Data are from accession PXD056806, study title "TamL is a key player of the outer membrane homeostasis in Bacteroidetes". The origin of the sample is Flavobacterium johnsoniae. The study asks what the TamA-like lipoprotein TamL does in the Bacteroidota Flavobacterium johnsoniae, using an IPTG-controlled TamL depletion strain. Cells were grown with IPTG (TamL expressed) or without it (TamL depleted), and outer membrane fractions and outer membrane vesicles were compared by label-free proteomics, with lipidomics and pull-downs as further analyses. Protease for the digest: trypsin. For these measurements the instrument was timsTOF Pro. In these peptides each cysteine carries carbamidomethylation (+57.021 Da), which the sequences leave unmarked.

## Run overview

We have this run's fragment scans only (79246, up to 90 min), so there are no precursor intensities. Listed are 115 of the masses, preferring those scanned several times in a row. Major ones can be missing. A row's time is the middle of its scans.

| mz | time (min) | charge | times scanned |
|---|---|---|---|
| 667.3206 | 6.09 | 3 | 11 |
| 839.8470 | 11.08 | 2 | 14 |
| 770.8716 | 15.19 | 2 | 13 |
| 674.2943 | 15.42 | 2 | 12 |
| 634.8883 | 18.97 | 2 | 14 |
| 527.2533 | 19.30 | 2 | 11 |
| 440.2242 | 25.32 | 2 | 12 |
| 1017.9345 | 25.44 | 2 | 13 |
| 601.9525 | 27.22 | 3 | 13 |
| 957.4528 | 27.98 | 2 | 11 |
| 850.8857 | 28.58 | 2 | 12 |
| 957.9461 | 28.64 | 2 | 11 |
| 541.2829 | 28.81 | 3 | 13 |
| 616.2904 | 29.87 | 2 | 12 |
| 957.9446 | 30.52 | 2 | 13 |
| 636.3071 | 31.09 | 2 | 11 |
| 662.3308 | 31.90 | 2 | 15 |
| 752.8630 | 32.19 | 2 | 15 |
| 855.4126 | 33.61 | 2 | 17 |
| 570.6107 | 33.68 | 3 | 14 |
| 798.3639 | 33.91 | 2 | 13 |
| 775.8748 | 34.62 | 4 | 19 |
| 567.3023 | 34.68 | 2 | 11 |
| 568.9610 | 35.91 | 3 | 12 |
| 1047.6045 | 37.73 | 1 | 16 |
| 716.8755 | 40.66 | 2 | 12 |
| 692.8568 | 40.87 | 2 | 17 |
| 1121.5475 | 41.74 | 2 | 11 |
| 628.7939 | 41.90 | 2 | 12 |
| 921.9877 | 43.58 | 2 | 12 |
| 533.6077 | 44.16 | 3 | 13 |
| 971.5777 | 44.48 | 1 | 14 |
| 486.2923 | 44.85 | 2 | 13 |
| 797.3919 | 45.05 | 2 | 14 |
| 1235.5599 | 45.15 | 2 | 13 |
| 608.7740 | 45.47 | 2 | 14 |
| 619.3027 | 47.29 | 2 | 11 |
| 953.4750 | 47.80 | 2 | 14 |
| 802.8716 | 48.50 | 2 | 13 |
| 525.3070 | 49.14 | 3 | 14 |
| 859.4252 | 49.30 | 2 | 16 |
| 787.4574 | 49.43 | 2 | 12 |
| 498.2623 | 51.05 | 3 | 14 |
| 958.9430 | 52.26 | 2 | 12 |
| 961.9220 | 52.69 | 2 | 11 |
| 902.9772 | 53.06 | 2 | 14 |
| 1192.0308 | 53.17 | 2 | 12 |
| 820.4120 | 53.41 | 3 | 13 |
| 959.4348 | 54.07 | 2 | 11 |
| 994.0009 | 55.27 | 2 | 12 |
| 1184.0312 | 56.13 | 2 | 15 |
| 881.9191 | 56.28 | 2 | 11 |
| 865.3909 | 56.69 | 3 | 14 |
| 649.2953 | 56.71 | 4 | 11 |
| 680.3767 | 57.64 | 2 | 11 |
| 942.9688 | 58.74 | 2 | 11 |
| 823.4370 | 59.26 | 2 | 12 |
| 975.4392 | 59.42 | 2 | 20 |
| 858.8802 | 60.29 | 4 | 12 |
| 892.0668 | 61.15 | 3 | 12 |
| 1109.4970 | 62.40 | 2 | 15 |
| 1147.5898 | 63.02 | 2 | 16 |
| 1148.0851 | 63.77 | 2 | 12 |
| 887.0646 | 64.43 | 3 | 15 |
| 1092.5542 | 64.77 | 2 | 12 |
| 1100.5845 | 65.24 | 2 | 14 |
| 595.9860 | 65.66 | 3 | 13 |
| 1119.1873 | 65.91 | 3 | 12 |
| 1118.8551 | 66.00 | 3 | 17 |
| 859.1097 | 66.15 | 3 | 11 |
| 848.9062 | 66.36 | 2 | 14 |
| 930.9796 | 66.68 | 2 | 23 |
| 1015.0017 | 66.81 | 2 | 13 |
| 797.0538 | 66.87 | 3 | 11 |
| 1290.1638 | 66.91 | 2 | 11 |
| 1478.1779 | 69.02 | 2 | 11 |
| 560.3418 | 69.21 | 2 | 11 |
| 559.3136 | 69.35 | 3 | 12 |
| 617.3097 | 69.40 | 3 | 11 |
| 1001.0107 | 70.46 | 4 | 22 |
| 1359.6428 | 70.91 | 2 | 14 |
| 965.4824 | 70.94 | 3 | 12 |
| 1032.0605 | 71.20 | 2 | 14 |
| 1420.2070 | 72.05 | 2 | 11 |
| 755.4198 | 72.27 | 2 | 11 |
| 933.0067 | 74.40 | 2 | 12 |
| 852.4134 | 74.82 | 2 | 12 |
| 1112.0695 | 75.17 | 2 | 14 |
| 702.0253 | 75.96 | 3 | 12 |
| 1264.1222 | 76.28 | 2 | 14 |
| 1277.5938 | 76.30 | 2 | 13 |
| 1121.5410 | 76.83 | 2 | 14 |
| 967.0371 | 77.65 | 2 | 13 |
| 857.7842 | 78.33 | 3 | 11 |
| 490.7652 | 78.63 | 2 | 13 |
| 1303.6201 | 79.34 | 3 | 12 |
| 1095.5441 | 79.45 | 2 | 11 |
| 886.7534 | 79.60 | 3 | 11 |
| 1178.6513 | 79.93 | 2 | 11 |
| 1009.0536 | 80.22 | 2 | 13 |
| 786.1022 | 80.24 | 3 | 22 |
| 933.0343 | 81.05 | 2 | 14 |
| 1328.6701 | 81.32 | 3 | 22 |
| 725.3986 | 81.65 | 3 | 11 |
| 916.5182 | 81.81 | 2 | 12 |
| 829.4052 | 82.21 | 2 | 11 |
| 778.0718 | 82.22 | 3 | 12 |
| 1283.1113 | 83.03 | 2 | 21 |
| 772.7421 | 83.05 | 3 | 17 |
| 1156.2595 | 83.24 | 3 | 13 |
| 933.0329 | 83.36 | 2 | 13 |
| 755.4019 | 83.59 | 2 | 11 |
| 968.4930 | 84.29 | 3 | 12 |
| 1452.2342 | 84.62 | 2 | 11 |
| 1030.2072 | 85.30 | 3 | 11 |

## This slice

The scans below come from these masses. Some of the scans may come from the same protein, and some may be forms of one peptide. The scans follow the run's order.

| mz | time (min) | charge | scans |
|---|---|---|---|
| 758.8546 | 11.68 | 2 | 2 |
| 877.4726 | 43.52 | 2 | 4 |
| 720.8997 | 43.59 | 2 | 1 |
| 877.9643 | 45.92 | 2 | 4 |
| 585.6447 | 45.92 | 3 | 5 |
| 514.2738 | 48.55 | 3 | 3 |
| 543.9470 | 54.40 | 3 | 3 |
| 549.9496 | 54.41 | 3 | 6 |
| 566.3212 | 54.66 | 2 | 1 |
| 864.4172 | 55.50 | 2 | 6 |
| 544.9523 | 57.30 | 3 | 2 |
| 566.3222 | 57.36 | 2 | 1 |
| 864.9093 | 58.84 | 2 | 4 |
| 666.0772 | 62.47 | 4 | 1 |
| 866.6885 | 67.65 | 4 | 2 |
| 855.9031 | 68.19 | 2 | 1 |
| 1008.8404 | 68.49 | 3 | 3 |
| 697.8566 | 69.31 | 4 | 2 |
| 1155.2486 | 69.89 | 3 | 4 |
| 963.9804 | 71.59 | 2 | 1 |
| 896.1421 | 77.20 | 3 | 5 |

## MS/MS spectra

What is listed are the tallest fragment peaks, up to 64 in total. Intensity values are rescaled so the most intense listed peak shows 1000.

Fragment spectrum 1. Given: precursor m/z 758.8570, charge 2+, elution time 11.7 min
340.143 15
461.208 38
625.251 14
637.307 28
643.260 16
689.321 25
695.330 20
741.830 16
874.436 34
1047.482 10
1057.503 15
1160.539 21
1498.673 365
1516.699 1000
Peptide call: QDLNGDGKIDGNDR
Estimated confidence: 90%
Annotation: 461.208 -> y4+, 625.251 -> b6-H2O+, 637.307 -> y12++, 643.260 -> b6+, 689.321 -> y6+, 874.436 -> y8+, 1160.539 -> y11+, 1516.699 -> p+

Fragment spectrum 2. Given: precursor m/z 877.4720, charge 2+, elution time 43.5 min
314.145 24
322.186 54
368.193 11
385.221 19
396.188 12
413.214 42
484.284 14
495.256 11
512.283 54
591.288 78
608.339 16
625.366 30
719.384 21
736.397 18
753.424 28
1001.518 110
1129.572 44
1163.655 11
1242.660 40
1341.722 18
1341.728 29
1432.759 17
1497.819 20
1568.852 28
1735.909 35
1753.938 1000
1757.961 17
Peptide call: NAAGVVIQPNAKPGDFR
Estimated confidence: 99%
Annotation: 314.145 -> b4+, 322.186 -> y2+, 385.221 -> a5+, 396.188 -> b5-NH3+, 413.214 -> b5+, 484.284 -> a6+, 495.256 -> b6-NH3+, 512.283 -> b6+, 591.288 -> y5+, 608.339 -> b7-NH3+, 625.366 -> b7+, 719.384 -> y6+, 736.397 -> b8-NH3+, 753.424 -> b8+, 1001.518 -> y9+, 1129.572 -> y10+, 1163.655 -> b12+, 1242.660 -> y11+, 1341.728 -> y12+, 1432.759 -> b15+, 1497.819 -> y14+, 1568.852 -> y15+, 1753.938 -> p+

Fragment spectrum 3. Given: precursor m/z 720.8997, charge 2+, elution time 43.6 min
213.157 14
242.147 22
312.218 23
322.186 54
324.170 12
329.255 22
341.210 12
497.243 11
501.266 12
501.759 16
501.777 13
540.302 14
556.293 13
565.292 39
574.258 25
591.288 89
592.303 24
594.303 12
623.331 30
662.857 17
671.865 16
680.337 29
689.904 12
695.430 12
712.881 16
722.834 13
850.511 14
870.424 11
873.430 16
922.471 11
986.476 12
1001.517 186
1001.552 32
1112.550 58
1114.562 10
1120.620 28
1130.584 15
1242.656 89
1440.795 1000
Compared with scan 2, the neutral mass is about 313.14 Da lighter. The peaks in common include that scan's y2+, y5+, y9+ and y11+. Shifted by that mass: scan 2's b12+ to 850.511 (b8+ here).
Peptide call: VVIQPNAKPGDFR
Estimated confidence: 90%
Annotation: 322.186 -> y2+, 501.266 -> y9++, 556.293 -> y10-H2O++, 565.292 -> y10++, 574.258 -> y5-NH3+, 591.288 -> y5+, 662.857 -> y12-NH3++, 850.511 -> b8+, 1001.517 -> y9+, 1112.550 -> y10-NH3+, 1242.656 -> y11+, 1440.795 -> p+

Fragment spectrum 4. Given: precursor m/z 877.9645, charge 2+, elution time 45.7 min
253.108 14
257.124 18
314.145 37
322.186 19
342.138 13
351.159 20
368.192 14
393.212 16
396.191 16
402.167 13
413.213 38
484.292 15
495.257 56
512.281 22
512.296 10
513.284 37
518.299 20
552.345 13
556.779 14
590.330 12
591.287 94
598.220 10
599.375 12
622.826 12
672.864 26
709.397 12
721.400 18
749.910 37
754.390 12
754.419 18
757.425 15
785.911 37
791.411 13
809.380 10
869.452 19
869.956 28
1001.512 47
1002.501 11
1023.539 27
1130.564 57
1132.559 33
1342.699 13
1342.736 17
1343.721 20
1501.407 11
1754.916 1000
Against scan 2, the neutral mass is about 0.99 Da heavier. Shared peaks include scan 2's b4+, b5+, b6+, y2+, y5+ and y9+. Moved by the same mass: scan 2's y10+ to 1130.564, y12+ to 1342.699.
Peptide call: NAAGVVIQ[Deamidated]PNAKPGDFR
Estimated confidence: 95%
Annotation: 257.124 -> b3+, 314.145 -> b4+, 322.186 -> y2+, 396.191 -> b5-NH3+, 413.213 -> b5+, 495.257 -> b6-NH3+, 512.281 -> b6+, 556.779 -> y10-H2O++, 591.287 -> y5+, 749.910 -> y14++, 869.452 -> p-NH3++, 869.956 -> p-NH3++ isotope, 1001.512 -> y9+, 1130.564 -> y10+, 1342.699 -> y12+, 1754.916 -> p+

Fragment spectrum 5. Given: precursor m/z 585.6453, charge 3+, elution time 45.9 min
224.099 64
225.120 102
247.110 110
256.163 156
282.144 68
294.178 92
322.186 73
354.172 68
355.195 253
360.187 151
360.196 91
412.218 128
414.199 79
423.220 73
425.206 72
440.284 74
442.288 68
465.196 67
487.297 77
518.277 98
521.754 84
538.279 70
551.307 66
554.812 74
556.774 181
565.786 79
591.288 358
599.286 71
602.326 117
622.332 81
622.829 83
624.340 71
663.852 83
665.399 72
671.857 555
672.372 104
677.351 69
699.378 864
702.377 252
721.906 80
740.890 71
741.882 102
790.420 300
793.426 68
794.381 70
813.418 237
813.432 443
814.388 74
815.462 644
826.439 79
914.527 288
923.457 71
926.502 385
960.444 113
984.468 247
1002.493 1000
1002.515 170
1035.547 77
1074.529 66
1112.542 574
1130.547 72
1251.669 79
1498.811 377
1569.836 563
The same neutral mass as scan 4, in a different charge state and at about the same time. A modification may sit on another residue here, which would move the fragments between the two sites. The peaks in common include scan 4's y2+, y5+ and y10+.
Peptide call: NAAGVVIQPN[Deamidated]AKPGDFR
Estimated confidence: 98%
Annotation: 256.163 -> int. GVV, 322.186 -> y2+, 360.196 -> y6++, 412.218 -> int. PN[Deamidated]AK, 440.284 -> int. VVIQ, 556.774 -> y10-H2O++, 565.786 -> y10++, 591.288 -> y5+, 622.332 -> y11++, 622.829 -> b13-NH3++, 671.857 -> y12++, 740.890 -> y14-H2O++, 790.420 -> y7+, 1002.493 -> y9+, 1112.542 -> y10-H2O+, 1130.547 -> y10+, 1498.811 -> y14+, 1569.836 -> y15+

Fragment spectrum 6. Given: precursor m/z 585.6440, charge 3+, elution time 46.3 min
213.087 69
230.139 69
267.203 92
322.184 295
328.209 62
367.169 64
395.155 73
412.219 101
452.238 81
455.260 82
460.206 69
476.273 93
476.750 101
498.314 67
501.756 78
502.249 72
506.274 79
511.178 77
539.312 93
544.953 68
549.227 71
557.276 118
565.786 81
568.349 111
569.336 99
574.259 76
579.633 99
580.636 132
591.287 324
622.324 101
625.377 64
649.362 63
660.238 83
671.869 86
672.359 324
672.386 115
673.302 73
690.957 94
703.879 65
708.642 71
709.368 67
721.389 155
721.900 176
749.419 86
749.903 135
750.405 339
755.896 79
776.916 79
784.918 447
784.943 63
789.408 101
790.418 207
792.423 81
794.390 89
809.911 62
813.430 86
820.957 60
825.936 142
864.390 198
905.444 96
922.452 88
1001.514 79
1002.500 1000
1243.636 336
Same precursor as scan 5 and at about the same time. Shared peaks include scan 5's y2+, y5+, y7+, y9+, y10++, y11++ and y12++.
Peptide call: NAAGVVIQPN[Deamidated]AKPGDFR
Estimated confidence: 99%
Annotation: 213.087 -> int. PN[Deamidated], 322.184 -> y2+, 412.219 -> int. PN[Deamidated]AK, 501.756 -> y9++, 557.276 -> y10-NH3++, 565.786 -> y10++, 574.259 -> y5-NH3+, 579.633 -> p-H2O+++, 591.287 -> y5+, 622.324 -> y11++, 625.377 -> b7+, 671.869 -> y12++, 721.389 -> y13++, 749.903 -> y14++, 776.916 -> y15-NH3++, 790.418 -> y7+, 820.957 -> y16++, 905.444 -> y8+, 1002.500 -> y9+, 1243.636 -> y11+

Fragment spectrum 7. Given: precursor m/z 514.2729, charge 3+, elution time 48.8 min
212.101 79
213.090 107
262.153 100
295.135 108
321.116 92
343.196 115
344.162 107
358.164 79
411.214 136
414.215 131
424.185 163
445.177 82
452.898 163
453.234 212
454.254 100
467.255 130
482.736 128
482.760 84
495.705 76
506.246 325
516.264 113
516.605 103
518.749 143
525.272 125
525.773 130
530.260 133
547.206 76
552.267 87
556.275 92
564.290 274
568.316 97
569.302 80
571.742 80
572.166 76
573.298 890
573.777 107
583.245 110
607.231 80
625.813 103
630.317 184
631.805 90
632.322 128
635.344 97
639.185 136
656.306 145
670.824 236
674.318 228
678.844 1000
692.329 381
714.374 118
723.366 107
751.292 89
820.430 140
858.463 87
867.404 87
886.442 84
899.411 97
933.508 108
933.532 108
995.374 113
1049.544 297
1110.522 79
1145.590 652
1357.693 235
Peptide call: AIPNPDLKWEETK
Estimated confidence: 99%
Annotation: 213.090 -> int. PD, 424.185 -> int. PNPD, 445.177 -> int. WEE, 452.898 -> y11+++, 453.234 -> y11+++ isotope, 467.255 -> y7++, 506.246 -> y4+, 516.264 -> y8-NH3++, 564.290 -> y9-H2O++, 573.298 -> y9++, 630.317 -> y10++, 674.318 -> y5-H2O+, 678.844 -> y11++, 692.329 -> y5+, 820.430 -> y6+, 933.508 -> y7+, 1145.590 -> y9+

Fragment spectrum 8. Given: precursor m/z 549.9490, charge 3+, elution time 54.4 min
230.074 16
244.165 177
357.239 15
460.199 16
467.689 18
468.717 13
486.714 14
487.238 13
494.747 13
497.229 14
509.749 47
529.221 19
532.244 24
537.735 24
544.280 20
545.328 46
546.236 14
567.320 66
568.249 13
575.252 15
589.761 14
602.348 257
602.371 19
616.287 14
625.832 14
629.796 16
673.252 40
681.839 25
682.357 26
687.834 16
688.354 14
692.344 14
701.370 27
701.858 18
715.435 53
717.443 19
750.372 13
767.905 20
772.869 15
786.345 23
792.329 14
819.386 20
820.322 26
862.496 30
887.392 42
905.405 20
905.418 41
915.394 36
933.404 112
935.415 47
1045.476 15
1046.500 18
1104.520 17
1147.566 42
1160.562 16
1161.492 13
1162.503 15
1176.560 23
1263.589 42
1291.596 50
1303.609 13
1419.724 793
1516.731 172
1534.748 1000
Peptide call: IDGNDRDFLGTSLPK
Estimated confidence: 99%
Annotation: 244.165 -> y2+, 544.280 -> p-NH3+++, 545.328 -> y5+, 567.320 -> y10++, 602.348 -> y6+, 701.370 -> y13-H2O++, 701.858 -> y13-NH3++, 715.435 -> y7+, 786.345 -> b7+, 862.496 -> y8+, 905.405 -> a8+, 915.394 -> b8-H2O+, 933.404 -> b8+, 1046.500 -> b9+, 1263.589 -> a12+, 1291.596 -> b12+, 1419.724 -> y13+, 1516.731 -> y14-H2O+, 1534.748 -> y14+

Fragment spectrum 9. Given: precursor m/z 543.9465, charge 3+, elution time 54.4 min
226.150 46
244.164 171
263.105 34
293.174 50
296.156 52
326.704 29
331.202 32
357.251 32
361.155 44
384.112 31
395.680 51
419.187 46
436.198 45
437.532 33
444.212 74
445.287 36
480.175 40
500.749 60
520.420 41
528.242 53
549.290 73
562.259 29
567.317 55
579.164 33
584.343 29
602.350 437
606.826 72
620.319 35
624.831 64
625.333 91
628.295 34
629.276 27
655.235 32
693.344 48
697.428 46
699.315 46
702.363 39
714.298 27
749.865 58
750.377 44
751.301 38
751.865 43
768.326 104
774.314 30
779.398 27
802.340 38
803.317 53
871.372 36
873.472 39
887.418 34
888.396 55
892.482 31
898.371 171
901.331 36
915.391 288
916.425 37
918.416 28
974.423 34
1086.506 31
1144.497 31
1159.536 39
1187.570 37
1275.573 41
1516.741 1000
Compared with scan 8, this peptide measures about 18.01 Da lighter. Shared peaks include that scan's y2+, y6+ and y10++. Shifted by that mass: scan 8's b7+ to 768.326, b8+ to 915.391, y14+ to 1516.741.
Peptide call: ID[Dehydrated]GNDRDFLGTSLPK
Estimated confidence: 80%
Runners-up: IDGND[Dehydrated]RDFLGTSLPK (5%)
The fragments leave the site open.
Annotation for the first candidate: 244.164 -> y2+, 357.251 -> y3+, 384.112 -> int. D[Dehydrated]GND, 480.175 -> b5-NH3+, 567.317 -> y10++, 584.343 -> y6-H2O+, 602.350 -> y6+, 624.831 -> y11++, 625.333 -> y11++ isotope, 628.295 -> b12-H2O++, 697.428 -> y7-H2O+, 749.865 -> y14-H2O++, 751.301 -> b7-NH3+, 768.326 -> b7+, 898.371 -> b8-NH3+, 915.391 -> b8+, 1516.741 -> y14+

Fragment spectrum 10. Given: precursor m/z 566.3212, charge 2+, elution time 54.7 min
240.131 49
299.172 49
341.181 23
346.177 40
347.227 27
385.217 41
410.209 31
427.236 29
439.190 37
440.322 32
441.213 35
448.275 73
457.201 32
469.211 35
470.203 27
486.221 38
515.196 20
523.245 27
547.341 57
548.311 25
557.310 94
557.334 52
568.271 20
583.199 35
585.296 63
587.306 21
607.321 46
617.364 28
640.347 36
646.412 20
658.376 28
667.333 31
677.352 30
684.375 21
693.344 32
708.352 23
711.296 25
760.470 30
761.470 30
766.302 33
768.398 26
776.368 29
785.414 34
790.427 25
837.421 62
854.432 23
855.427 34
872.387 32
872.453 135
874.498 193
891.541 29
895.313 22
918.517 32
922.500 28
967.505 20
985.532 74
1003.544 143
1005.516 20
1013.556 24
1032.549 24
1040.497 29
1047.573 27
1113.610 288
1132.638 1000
Peptide call: KENNVVTSLK
Estimated confidence: 99%
Annotation: 240.131 -> b2-H2O+, 347.227 -> y3+, 448.275 -> y4+, 457.201 -> int. ENNV, 469.211 -> b4-NH3+, 486.221 -> b4+, 547.341 -> y5+, 557.310 -> p-H2O++, 568.271 -> b5-NH3+, 585.296 -> b5+, 646.412 -> y6+, 667.333 -> b6-NH3+, 684.375 -> b6+, 760.470 -> y7+, 768.398 -> b7-NH3+, 785.414 -> b7+, 854.432 -> b8-H2O+, 855.427 -> b8-NH3+, 872.453 -> b8+, 874.498 -> y8+, 967.505 -> b9-H2O+, 985.532 -> b9+, 1003.544 -> y9+

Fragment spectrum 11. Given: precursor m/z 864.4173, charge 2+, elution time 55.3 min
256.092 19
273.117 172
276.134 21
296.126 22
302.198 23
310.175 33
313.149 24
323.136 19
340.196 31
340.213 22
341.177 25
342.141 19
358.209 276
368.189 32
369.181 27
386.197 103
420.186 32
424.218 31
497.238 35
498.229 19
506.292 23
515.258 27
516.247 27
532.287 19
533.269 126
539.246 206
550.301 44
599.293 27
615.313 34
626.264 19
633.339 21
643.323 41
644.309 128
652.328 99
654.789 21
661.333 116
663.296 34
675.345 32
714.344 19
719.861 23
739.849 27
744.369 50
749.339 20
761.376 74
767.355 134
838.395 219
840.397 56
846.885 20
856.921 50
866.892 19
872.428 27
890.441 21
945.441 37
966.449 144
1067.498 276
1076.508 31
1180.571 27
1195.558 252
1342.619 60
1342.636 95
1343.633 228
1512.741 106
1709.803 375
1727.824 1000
Peptide call: TNGIFQTQADIDNYK
Estimated confidence: 99%
Annotation: 256.092 -> b3-NH3+, 273.117 -> b3+, 276.134 -> int. FQ, 310.175 -> y2+, 358.209 -> a4+, 368.189 -> b4-H2O+, 369.181 -> b4-NH3+, 386.197 -> b4+, 424.218 -> y3+, 515.258 -> b5-H2O+, 516.247 -> b5-NH3+, 533.269 -> b5+, 539.246 -> y4+, 643.323 -> b6-H2O+, 644.309 -> b6-NH3+, 652.328 -> y5+, 661.333 -> b6+, 663.296 -> y11-NH3++, 744.369 -> b7-H2O+, 749.339 -> y6-H2O+, 767.355 -> y6+, 838.395 -> y7+, 872.428 -> b8-H2O+, 890.441 -> b8+, 966.449 -> y8+, 1067.498 -> y9+, 1076.508 -> b10+, 1195.558 -> y10+, 1342.619 -> y11+, 1512.741 -> y13+, 1727.824 -> p+

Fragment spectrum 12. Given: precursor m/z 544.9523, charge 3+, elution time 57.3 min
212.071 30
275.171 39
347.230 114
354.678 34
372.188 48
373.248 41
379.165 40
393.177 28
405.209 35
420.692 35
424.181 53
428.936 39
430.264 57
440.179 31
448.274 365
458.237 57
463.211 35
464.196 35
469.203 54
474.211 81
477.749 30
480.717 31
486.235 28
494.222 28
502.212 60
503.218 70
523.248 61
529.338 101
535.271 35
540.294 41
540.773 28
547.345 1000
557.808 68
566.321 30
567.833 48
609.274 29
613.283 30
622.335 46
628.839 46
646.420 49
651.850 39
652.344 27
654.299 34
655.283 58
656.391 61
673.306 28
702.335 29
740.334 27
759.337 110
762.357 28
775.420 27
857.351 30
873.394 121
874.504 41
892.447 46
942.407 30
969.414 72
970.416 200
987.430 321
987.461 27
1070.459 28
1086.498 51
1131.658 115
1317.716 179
Relative to scan 10, this peptide measures about 501.21 Da heavier. The peaks in common include that scan's y3+, y4+, y5+, y6+ and y8+. Moved by the same mass: scan 10's b4+ to 987.430 (b8+ here), b5+ to 1086.498 (b9+ here).
Peptide call: [Glu->pyro-Glu]-EGFWKENNVVTSLK
Estimated confidence: 70%
Annotation: 347.230 -> y3+, 372.188 -> int. KEN, 430.264 -> y4-H2O+, 448.274 -> y4+, 474.211 -> a4+, 486.235 -> int. KENN, 494.222 -> b8++, 502.212 -> b4+, 529.338 -> y5-H2O+, 547.345 -> y5+, 557.808 -> y10-NH3++, 566.321 -> y10++, 613.283 -> b5-NH3+, 646.420 -> y6+, 759.337 -> b6+, 873.394 -> b7+, 874.504 -> y8+, 969.414 -> b8-H2O+, 970.416 -> b8-NH3+, 987.430 -> b8+, 1086.498 -> b9+, 1131.658 -> y10+, 1317.716 -> y11+

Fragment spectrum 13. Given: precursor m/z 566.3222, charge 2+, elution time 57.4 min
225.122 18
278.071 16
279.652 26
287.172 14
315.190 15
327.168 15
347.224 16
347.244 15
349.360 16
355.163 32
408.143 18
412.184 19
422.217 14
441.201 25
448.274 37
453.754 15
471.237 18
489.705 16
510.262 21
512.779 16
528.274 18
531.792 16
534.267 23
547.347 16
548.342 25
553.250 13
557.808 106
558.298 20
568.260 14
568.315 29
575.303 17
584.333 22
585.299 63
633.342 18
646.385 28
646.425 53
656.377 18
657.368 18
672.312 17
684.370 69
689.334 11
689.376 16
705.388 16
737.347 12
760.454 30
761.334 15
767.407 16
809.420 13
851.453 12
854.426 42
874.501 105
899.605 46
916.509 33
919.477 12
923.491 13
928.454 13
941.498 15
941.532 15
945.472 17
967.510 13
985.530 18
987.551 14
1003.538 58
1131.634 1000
Same precursor as scan 10, but 3 min later. Recurring here: that scan's b9+, y3+, y4+, y5+, y6+, y7+, y8+ and y9+.
Peptide call: KENNVVTSLK
Estimated confidence: 99%
Annotation: 347.224 -> y3+, 355.163 -> b3-NH3+, 448.274 -> y4+, 547.347 -> y5+, 557.808 -> p-NH3++, 585.299 -> b5+, 646.425 -> y6+, 656.377 -> a6+, 684.370 -> b6+, 760.454 -> y7+, 767.407 -> b7-H2O+, 854.426 -> b8-H2O+, 874.501 -> y8+, 967.510 -> b9-H2O+, 985.530 -> b9+, 1003.538 -> y9+, 1131.634 -> p+

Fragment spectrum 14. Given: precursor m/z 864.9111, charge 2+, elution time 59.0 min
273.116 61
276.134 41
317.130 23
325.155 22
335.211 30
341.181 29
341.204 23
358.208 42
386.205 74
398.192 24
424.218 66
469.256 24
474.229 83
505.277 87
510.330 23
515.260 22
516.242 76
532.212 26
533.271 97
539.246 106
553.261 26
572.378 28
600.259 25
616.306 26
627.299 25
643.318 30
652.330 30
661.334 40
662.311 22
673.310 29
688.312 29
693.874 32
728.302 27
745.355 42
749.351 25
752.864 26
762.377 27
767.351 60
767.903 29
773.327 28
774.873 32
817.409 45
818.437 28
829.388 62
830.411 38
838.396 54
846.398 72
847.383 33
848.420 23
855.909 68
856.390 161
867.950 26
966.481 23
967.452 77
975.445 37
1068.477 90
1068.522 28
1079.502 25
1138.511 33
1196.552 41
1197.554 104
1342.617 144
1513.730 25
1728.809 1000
Against scan 11, this peptide measures about 0.99 Da heavier. Shared peaks include that scan's b4+, b5+, b6+, y3+, y4+, y5+, y6+ and y7+. Moved by the same mass: that scan's y8+ to 967.452, y9+ to 1068.477, y10+ to 1196.552, y13+ to 1513.730.
Peptide call: TNGIFQTQ[Deamidated]ADIDNYK
Estimated confidence: 98%
Annotation: 273.116 -> b3+, 358.208 -> a4+, 386.205 -> b4+, 424.218 -> y3+, 505.277 -> a5+, 515.260 -> b5-H2O+, 516.242 -> b5-NH3+, 533.271 -> b5+, 539.246 -> y4+, 643.318 -> b6-H2O+, 652.330 -> y5+, 661.334 -> b6+, 745.355 -> b7-NH3+, 749.351 -> y6-H2O+, 762.377 -> b7+, 767.351 -> y6+, 838.396 -> y7+, 855.909 -> p-H2O++, 856.390 -> p-NH3++, 967.452 -> y8+, 1068.477 -> y9+, 1196.552 -> y10+, 1513.730 -> y13+, 1728.809 -> p+

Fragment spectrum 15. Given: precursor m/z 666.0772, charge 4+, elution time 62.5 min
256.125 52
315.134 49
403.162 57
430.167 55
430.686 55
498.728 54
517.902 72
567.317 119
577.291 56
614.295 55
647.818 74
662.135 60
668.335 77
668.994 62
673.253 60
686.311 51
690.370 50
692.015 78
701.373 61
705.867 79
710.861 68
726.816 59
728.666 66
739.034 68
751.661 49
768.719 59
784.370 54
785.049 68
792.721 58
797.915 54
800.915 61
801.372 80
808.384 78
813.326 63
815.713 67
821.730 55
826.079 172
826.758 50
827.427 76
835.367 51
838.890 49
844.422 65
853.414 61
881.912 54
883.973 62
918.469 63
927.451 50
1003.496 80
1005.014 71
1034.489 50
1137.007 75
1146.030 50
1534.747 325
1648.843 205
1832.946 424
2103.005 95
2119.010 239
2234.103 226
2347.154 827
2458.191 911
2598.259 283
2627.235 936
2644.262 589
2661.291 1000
Peptide call: WQDLNGDGKIDGNDRDFLGTSLPK
Estimated confidence: 90%
Annotation: 430.167 -> b3+, 498.728 -> b9-H2O++, 567.317 -> y10++, 668.994 -> y19+++, 701.373 -> y13-H2O++, 1534.747 -> y14+, 1832.946 -> y17+, 2119.010 -> y20+, 2347.154 -> y22+, 2458.191 -> y23-NH3+, 2661.291 -> p+

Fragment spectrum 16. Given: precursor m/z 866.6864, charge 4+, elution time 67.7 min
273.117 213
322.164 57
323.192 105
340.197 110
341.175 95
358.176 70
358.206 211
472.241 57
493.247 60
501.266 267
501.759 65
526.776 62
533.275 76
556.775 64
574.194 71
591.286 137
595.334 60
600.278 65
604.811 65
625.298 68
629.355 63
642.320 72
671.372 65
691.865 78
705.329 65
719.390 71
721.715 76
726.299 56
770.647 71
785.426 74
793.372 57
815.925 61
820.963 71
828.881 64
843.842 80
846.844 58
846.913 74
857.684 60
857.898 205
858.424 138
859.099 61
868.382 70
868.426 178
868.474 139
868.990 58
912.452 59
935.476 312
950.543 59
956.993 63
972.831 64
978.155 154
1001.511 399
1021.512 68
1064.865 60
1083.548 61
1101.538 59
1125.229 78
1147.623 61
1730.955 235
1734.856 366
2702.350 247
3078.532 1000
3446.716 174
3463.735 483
Peptide call: TNGIFQTQADIDNYKNAAGVVIQ[Deamidated]PNAKPGDFR
Estimated confidence: 25%
Runners-up: TNGIFQTQADIDNYKN[Deamidated]AAGVVIQPNAKPGDFR (15%); TNGIFQTQADIDN[Deamidated]YKNAAGVVIQPNAKPGDFR (15%); TNGIFQTQ[Deamidated]ADIDNYKNAAGVVIQPNAKPGDFR (10%)
The fragments leave the site open.
Annotation for the first candidate: 273.117 -> b3+, 501.266 -> y9++, 533.275 -> b5+, 556.775 -> y10-H2O++, 591.286 -> y5+, 719.390 -> y6+, 785.426 -> y15++, 846.913 -> b15-NH3++, 1001.511 -> y9+, 1083.548 -> y30+++, 2702.350 -> y25+, 3078.532 -> y28+, 3463.735 -> p+

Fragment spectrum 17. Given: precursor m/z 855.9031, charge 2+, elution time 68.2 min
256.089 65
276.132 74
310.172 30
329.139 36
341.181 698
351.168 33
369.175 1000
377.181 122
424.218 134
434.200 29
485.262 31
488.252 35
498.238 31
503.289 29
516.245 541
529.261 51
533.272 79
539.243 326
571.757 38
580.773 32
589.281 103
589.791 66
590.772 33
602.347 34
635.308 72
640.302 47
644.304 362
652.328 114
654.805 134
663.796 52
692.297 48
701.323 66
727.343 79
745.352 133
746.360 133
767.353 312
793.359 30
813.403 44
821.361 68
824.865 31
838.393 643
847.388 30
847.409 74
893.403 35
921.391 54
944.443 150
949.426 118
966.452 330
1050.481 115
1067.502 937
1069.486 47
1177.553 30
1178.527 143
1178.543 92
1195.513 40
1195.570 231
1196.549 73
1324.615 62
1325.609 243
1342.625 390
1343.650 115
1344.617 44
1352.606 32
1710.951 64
Compared with scan 11, the neutral mass is about 17.03 Da lighter. Recurring here: scan 11's y4+, y5+, y6+, y7+, y8+, y9+, y10+ and y11+. Shifted by that mass: scan 11's b3+ to 256.089, b4+ to 369.175, b5+ to 516.245, b6+ to 644.304.
Peptide call: TN[Ammonia-loss]GIFQTQADIDNYK
Estimated confidence: 70%
Annotation: 256.089 -> b3+, 276.132 -> int. FQ, 310.172 -> y2+, 341.181 -> a4+, 351.168 -> b4-H2O+, 369.175 -> b4+, 377.181 -> int. FQT, 424.218 -> y3+, 488.252 -> a5+, 498.238 -> b5-H2O+, 516.245 -> b5+, 539.243 -> y4+, 589.281 -> y10-H2O++, 635.308 -> y5-NH3+, 644.304 -> b6+, 652.328 -> y5+, 727.343 -> b7-H2O+, 745.352 -> b7+, 767.353 -> y6+, 821.361 -> y7-NH3+, 838.393 -> y7+, 847.388 -> p-NH3++, 944.443 -> b9+, 949.426 -> y8-NH3+, 966.452 -> y8+, 1050.481 -> y9-NH3+, 1067.502 -> y9+, 1177.553 -> y10-H2O+, 1178.527 -> y10-NH3+, 1195.570 -> y10+, 1324.615 -> y11-H2O+, 1325.609 -> y11-NH3+, 1342.625 -> y11+

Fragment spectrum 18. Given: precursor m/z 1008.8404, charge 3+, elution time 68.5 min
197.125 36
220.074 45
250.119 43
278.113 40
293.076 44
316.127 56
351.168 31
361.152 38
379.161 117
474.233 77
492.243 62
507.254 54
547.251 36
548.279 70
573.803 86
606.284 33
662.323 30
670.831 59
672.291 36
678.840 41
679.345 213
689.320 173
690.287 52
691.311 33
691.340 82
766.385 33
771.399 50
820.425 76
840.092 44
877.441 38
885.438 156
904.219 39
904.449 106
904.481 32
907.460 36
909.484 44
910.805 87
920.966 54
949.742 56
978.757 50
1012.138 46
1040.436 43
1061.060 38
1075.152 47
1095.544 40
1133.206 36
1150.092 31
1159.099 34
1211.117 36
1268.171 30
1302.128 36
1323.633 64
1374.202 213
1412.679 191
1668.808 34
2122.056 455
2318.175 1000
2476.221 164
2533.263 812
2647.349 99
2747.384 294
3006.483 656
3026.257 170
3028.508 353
Peptide call: NYTIGGTPVPGQSPNAIPN[Deamidated]PDLKWEETK
Estimated confidence: 45%
Runners-up: NYTIGGTPVPGQSPN[Deamidated]AIPNPDLKWEETK (20%); NYTIGGTPVPGQ[Deamidated]SPNAIPNPDLKWEETK (10%)
The fragments leave the site open.
Annotation for the first candidate: 250.119 -> a2+, 278.113 -> b2+, 351.168 -> a3+, 361.152 -> b3-H2O+, 379.161 -> b3+, 474.233 -> b4-H2O+, 492.243 -> b4+, 606.284 -> b6+, 670.831 -> y11-NH3++, 679.345 -> y11++, 689.320 -> b7-H2O+, 771.399 -> y13++, 820.425 -> y6+, 885.438 -> b9-H2O+, 1374.202 -> y26++, 2122.056 -> y19+, 2318.175 -> y21+, 2476.221 -> y23+, 2533.263 -> y24+, 2747.384 -> y26+

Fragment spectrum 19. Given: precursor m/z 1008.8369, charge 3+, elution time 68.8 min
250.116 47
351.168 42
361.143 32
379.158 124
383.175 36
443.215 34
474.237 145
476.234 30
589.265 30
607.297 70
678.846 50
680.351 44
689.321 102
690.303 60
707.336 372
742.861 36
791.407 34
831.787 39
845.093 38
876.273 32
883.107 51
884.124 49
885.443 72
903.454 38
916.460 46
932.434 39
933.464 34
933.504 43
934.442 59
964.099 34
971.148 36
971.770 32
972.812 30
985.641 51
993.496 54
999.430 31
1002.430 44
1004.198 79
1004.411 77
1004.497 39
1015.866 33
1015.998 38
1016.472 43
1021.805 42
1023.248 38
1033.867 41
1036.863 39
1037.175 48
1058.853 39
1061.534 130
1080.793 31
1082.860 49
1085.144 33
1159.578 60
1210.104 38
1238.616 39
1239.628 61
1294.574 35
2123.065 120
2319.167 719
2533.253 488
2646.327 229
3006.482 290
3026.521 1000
Peptide call: NYTIGGTPVPGQSPN[Deamidated]AIPNPDLKWEETK
Estimated confidence: 50%
Runners-up: NYTIGGTPVPGQ[Deamidated]SPNAIPNPDLKWEETK (35%)
The fragments leave the site open.
Annotation for the first candidate: 250.116 -> a2+, 351.168 -> a3+, 379.158 -> b3+, 474.237 -> b4-H2O+, 589.265 -> b6-NH3+, 678.846 -> y11++, 689.321 -> b7-H2O+, 690.303 -> b7-NH3+, 707.336 -> b7+, 885.443 -> b9-H2O+, 903.454 -> b9+, 916.460 -> y7-NH3+, 933.504 -> y7+, 1004.497 -> y18-NH3++, 1061.534 -> y19++, 1159.578 -> y21++, 1210.104 -> y22++, 1238.616 -> y23++, 2533.253 -> y24+, 2646.327 -> y25+

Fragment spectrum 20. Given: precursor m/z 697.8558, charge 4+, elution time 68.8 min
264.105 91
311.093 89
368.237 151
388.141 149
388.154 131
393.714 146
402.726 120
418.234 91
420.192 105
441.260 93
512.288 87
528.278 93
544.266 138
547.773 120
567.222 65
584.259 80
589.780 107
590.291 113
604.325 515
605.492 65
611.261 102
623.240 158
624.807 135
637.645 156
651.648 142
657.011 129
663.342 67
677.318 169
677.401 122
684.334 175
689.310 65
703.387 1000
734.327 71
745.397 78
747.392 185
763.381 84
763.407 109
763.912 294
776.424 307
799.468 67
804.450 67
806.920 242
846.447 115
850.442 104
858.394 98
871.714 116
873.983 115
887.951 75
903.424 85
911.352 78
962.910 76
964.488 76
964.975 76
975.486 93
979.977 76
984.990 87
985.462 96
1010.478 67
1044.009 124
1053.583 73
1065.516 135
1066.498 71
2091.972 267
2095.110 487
Peptide call: IRGGYGVTGNDSSPDFLYLSTIGN[Deamidated]KR
Estimated confidence: 30%
Annotation: 393.714 -> b8-H2O++, 402.726 -> b8++, 418.234 -> y3+, 604.325 -> b6+, 703.387 -> b7+, 776.424 -> y7+, 804.450 -> b8+, 964.488 -> y17++, 975.486 -> b10+

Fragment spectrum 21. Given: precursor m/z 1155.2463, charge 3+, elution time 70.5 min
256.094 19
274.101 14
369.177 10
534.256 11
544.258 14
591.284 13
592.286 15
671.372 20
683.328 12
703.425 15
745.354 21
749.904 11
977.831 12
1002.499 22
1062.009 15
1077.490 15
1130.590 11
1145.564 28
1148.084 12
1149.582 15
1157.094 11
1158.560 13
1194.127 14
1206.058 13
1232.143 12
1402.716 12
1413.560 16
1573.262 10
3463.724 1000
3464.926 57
Peptide call: TN[Deamidated]GIFQTQADIDNYKNAAGVVIQPNAKPGDFR
Estimated confidence: 55%
Annotation: 256.094 -> b3-H2O+, 274.101 -> b3+, 369.177 -> b4-H2O+, 534.256 -> b5+, 591.284 -> y5+, 671.372 -> y12++, 745.354 -> b7-H2O+, 1062.009 -> b20++, 1077.490 -> b10+, 1149.582 -> p-NH3+++, 1194.127 -> y22++, 3463.724 -> p+

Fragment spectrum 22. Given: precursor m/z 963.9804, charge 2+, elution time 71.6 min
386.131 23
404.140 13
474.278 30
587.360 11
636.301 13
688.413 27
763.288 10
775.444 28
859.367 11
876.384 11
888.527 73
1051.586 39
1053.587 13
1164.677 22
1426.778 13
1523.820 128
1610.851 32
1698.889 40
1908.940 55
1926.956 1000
Peptide call: NDSSPDFLYLSTIGNKR
Estimated confidence: 99%
Annotation: 386.131 -> b4-H2O+, 404.140 -> b4+, 474.278 -> y4+, 587.360 -> y5+, 636.301 -> int. PDFLY, 688.413 -> y6+, 763.288 -> b7+, 775.444 -> y7+, 876.384 -> b8+, 888.527 -> y8+, 1051.586 -> y9+, 1164.677 -> y10+, 1426.778 -> y12+, 1523.820 -> y13+, 1610.851 -> y14+, 1926.956 -> p+

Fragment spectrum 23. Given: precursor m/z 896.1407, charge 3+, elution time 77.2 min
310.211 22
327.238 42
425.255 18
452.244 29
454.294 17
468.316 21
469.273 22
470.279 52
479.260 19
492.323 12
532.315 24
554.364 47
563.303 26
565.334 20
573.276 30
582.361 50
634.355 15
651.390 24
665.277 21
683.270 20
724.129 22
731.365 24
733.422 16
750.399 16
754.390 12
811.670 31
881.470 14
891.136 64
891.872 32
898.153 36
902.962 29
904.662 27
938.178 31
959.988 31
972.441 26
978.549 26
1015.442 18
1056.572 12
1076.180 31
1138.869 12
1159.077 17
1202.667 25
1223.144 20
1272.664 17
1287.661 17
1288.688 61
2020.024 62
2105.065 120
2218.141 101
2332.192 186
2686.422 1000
Peptide call: IGALNLSVNGNFSYIKNEITYIDK
Estimated confidence: 90%
Annotation: 452.244 -> b5-NH3+, 469.273 -> b5+, 554.364 -> a6+, 565.334 -> b6-NH3+, 582.361 -> b6+, 651.390 -> b7-H2O+, 881.470 -> y7+, 902.962 -> y15++, 959.988 -> y16++, 1223.144 -> y21++, 1287.661 -> b13+, 2105.065 -> y18+, 2218.141 -> y19+, 2332.192 -> y20+, 2686.422 -> p+

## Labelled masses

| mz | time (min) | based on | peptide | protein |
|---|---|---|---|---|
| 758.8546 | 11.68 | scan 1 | QDLNGDGKIDGNDR | TonB-linked outer membrane protein, SusC/RagA family (A0A1M5GE35) |
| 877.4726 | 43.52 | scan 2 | NAAGVVIQPNAKPGDFR | TonB-linked outer membrane protein, SusC/RagA family (A0A1M5GE35) |
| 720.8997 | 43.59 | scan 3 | VVIQPNAKPGDFR | TonB-linked outer membrane protein, SusC/RagA family (A0A1M5GE35) |
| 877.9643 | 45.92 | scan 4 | NAAGVVIQ[Deamidated]PNAKPGDFR | TonB-linked outer membrane protein, SusC/RagA family (A0A1M5GE35) |
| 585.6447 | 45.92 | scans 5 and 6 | NAAGVVIQPN[Deamidated]AKPGDFR | TonB-linked outer membrane protein, SusC/RagA family (A0A1M5GE35) |
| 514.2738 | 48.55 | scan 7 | AIPNPDLKWEETK | TonB-linked outer membrane protein, SusC/RagA family (A0A1M5GE35) |
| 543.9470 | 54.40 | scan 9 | ID[Dehydrated]GNDRDFLGTSLPK (site uncertain) | TonB-linked outer membrane protein, SusC/RagA family (A0A1M5GE35) |
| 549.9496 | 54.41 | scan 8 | IDGNDRDFLGTSLPK | TonB-linked outer membrane protein, SusC/RagA family (A0A1M5GE35) |
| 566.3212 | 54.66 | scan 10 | KENNVVTSLK | TonB-linked outer membrane protein, SusC/RagA family (A0A1M5GE35) |
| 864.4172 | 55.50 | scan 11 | TNGIFQTQADIDNYK | TonB-linked outer membrane protein, SusC/RagA family (A0A1M5GE35) |
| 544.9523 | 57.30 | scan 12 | [Glu->pyro-Glu]-EGFWKENNVVTSLK (uncertain) | TonB-linked outer membrane protein, SusC/RagA family (A0A1M5GE35), if the peptide is right |
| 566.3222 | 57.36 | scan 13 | KENNVVTSLK | TonB-linked outer membrane protein, SusC/RagA family (A0A1M5GE35) |
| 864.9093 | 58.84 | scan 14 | TNGIFQTQ[Deamidated]ADIDNYK | TonB-linked outer membrane protein, SusC/RagA family (A0A1M5GE35) |
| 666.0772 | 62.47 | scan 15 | WQDLNGDGKIDGNDRDFLGTSLPK | TonB-linked outer membrane protein, SusC/RagA family (A0A1M5GE35) |
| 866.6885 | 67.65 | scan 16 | TNGIFQTQADIDNYKNAAGVVIQ[Deamidated]PNAKPGDFR (only a guess) | TonB-linked outer membrane protein, SusC/RagA family (A0A1M5GE35), if the peptide is right |
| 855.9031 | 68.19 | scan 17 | TN[Ammonia-loss]GIFQTQADIDNYK (uncertain) | TonB-linked outer membrane protein, SusC/RagA family (A0A1M5GE35), if the peptide is right |
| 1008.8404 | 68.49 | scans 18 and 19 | NYTIGGTPVPGQSPN[Deamidated]AIPNPDLKWEETK (site uncertain) | TonB-linked outer membrane protein, SusC/RagA family (A0A1M5GE35) |
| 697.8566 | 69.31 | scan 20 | IRGGYGVTGNDSSPDFLYLSTIGN[Deamidated]KR (only a guess) | TonB-linked outer membrane protein, SusC/RagA family (A0A1M5GE35), if the peptide is right |
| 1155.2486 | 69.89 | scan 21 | TN[Deamidated]GIFQTQADIDNYKNAAGVVIQPNAKPGDFR (uncertain) | TonB-linked outer membrane protein, SusC/RagA family (A0A1M5GE35), if the peptide is right |
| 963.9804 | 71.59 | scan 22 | NDSSPDFLYLSTIGNKR | TonB-linked outer membrane protein, SusC/RagA family (A0A1M5GE35) |
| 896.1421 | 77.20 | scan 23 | IGALNLSVNGNFSYIKNEITYIDK | TonB-linked outer membrane protein, SusC/RagA family (A0A1M5GE35) |

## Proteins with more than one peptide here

- Scans 1, 2, 3, 4, 5, 6, 7, 8, 9, 10, 11, 13, 14, 15, 19, 22 and 23: 11 peptides of TonB-linked outer membrane protein, SusC/RagA family (SAMN05444388_101374, A0A1M5GE35). These scans cover residues 643-652, 662-706, 772-795 and 830-885 of its 1049 residues. Scans 12, 16, 17, 18, 20 and 21 may belong here too.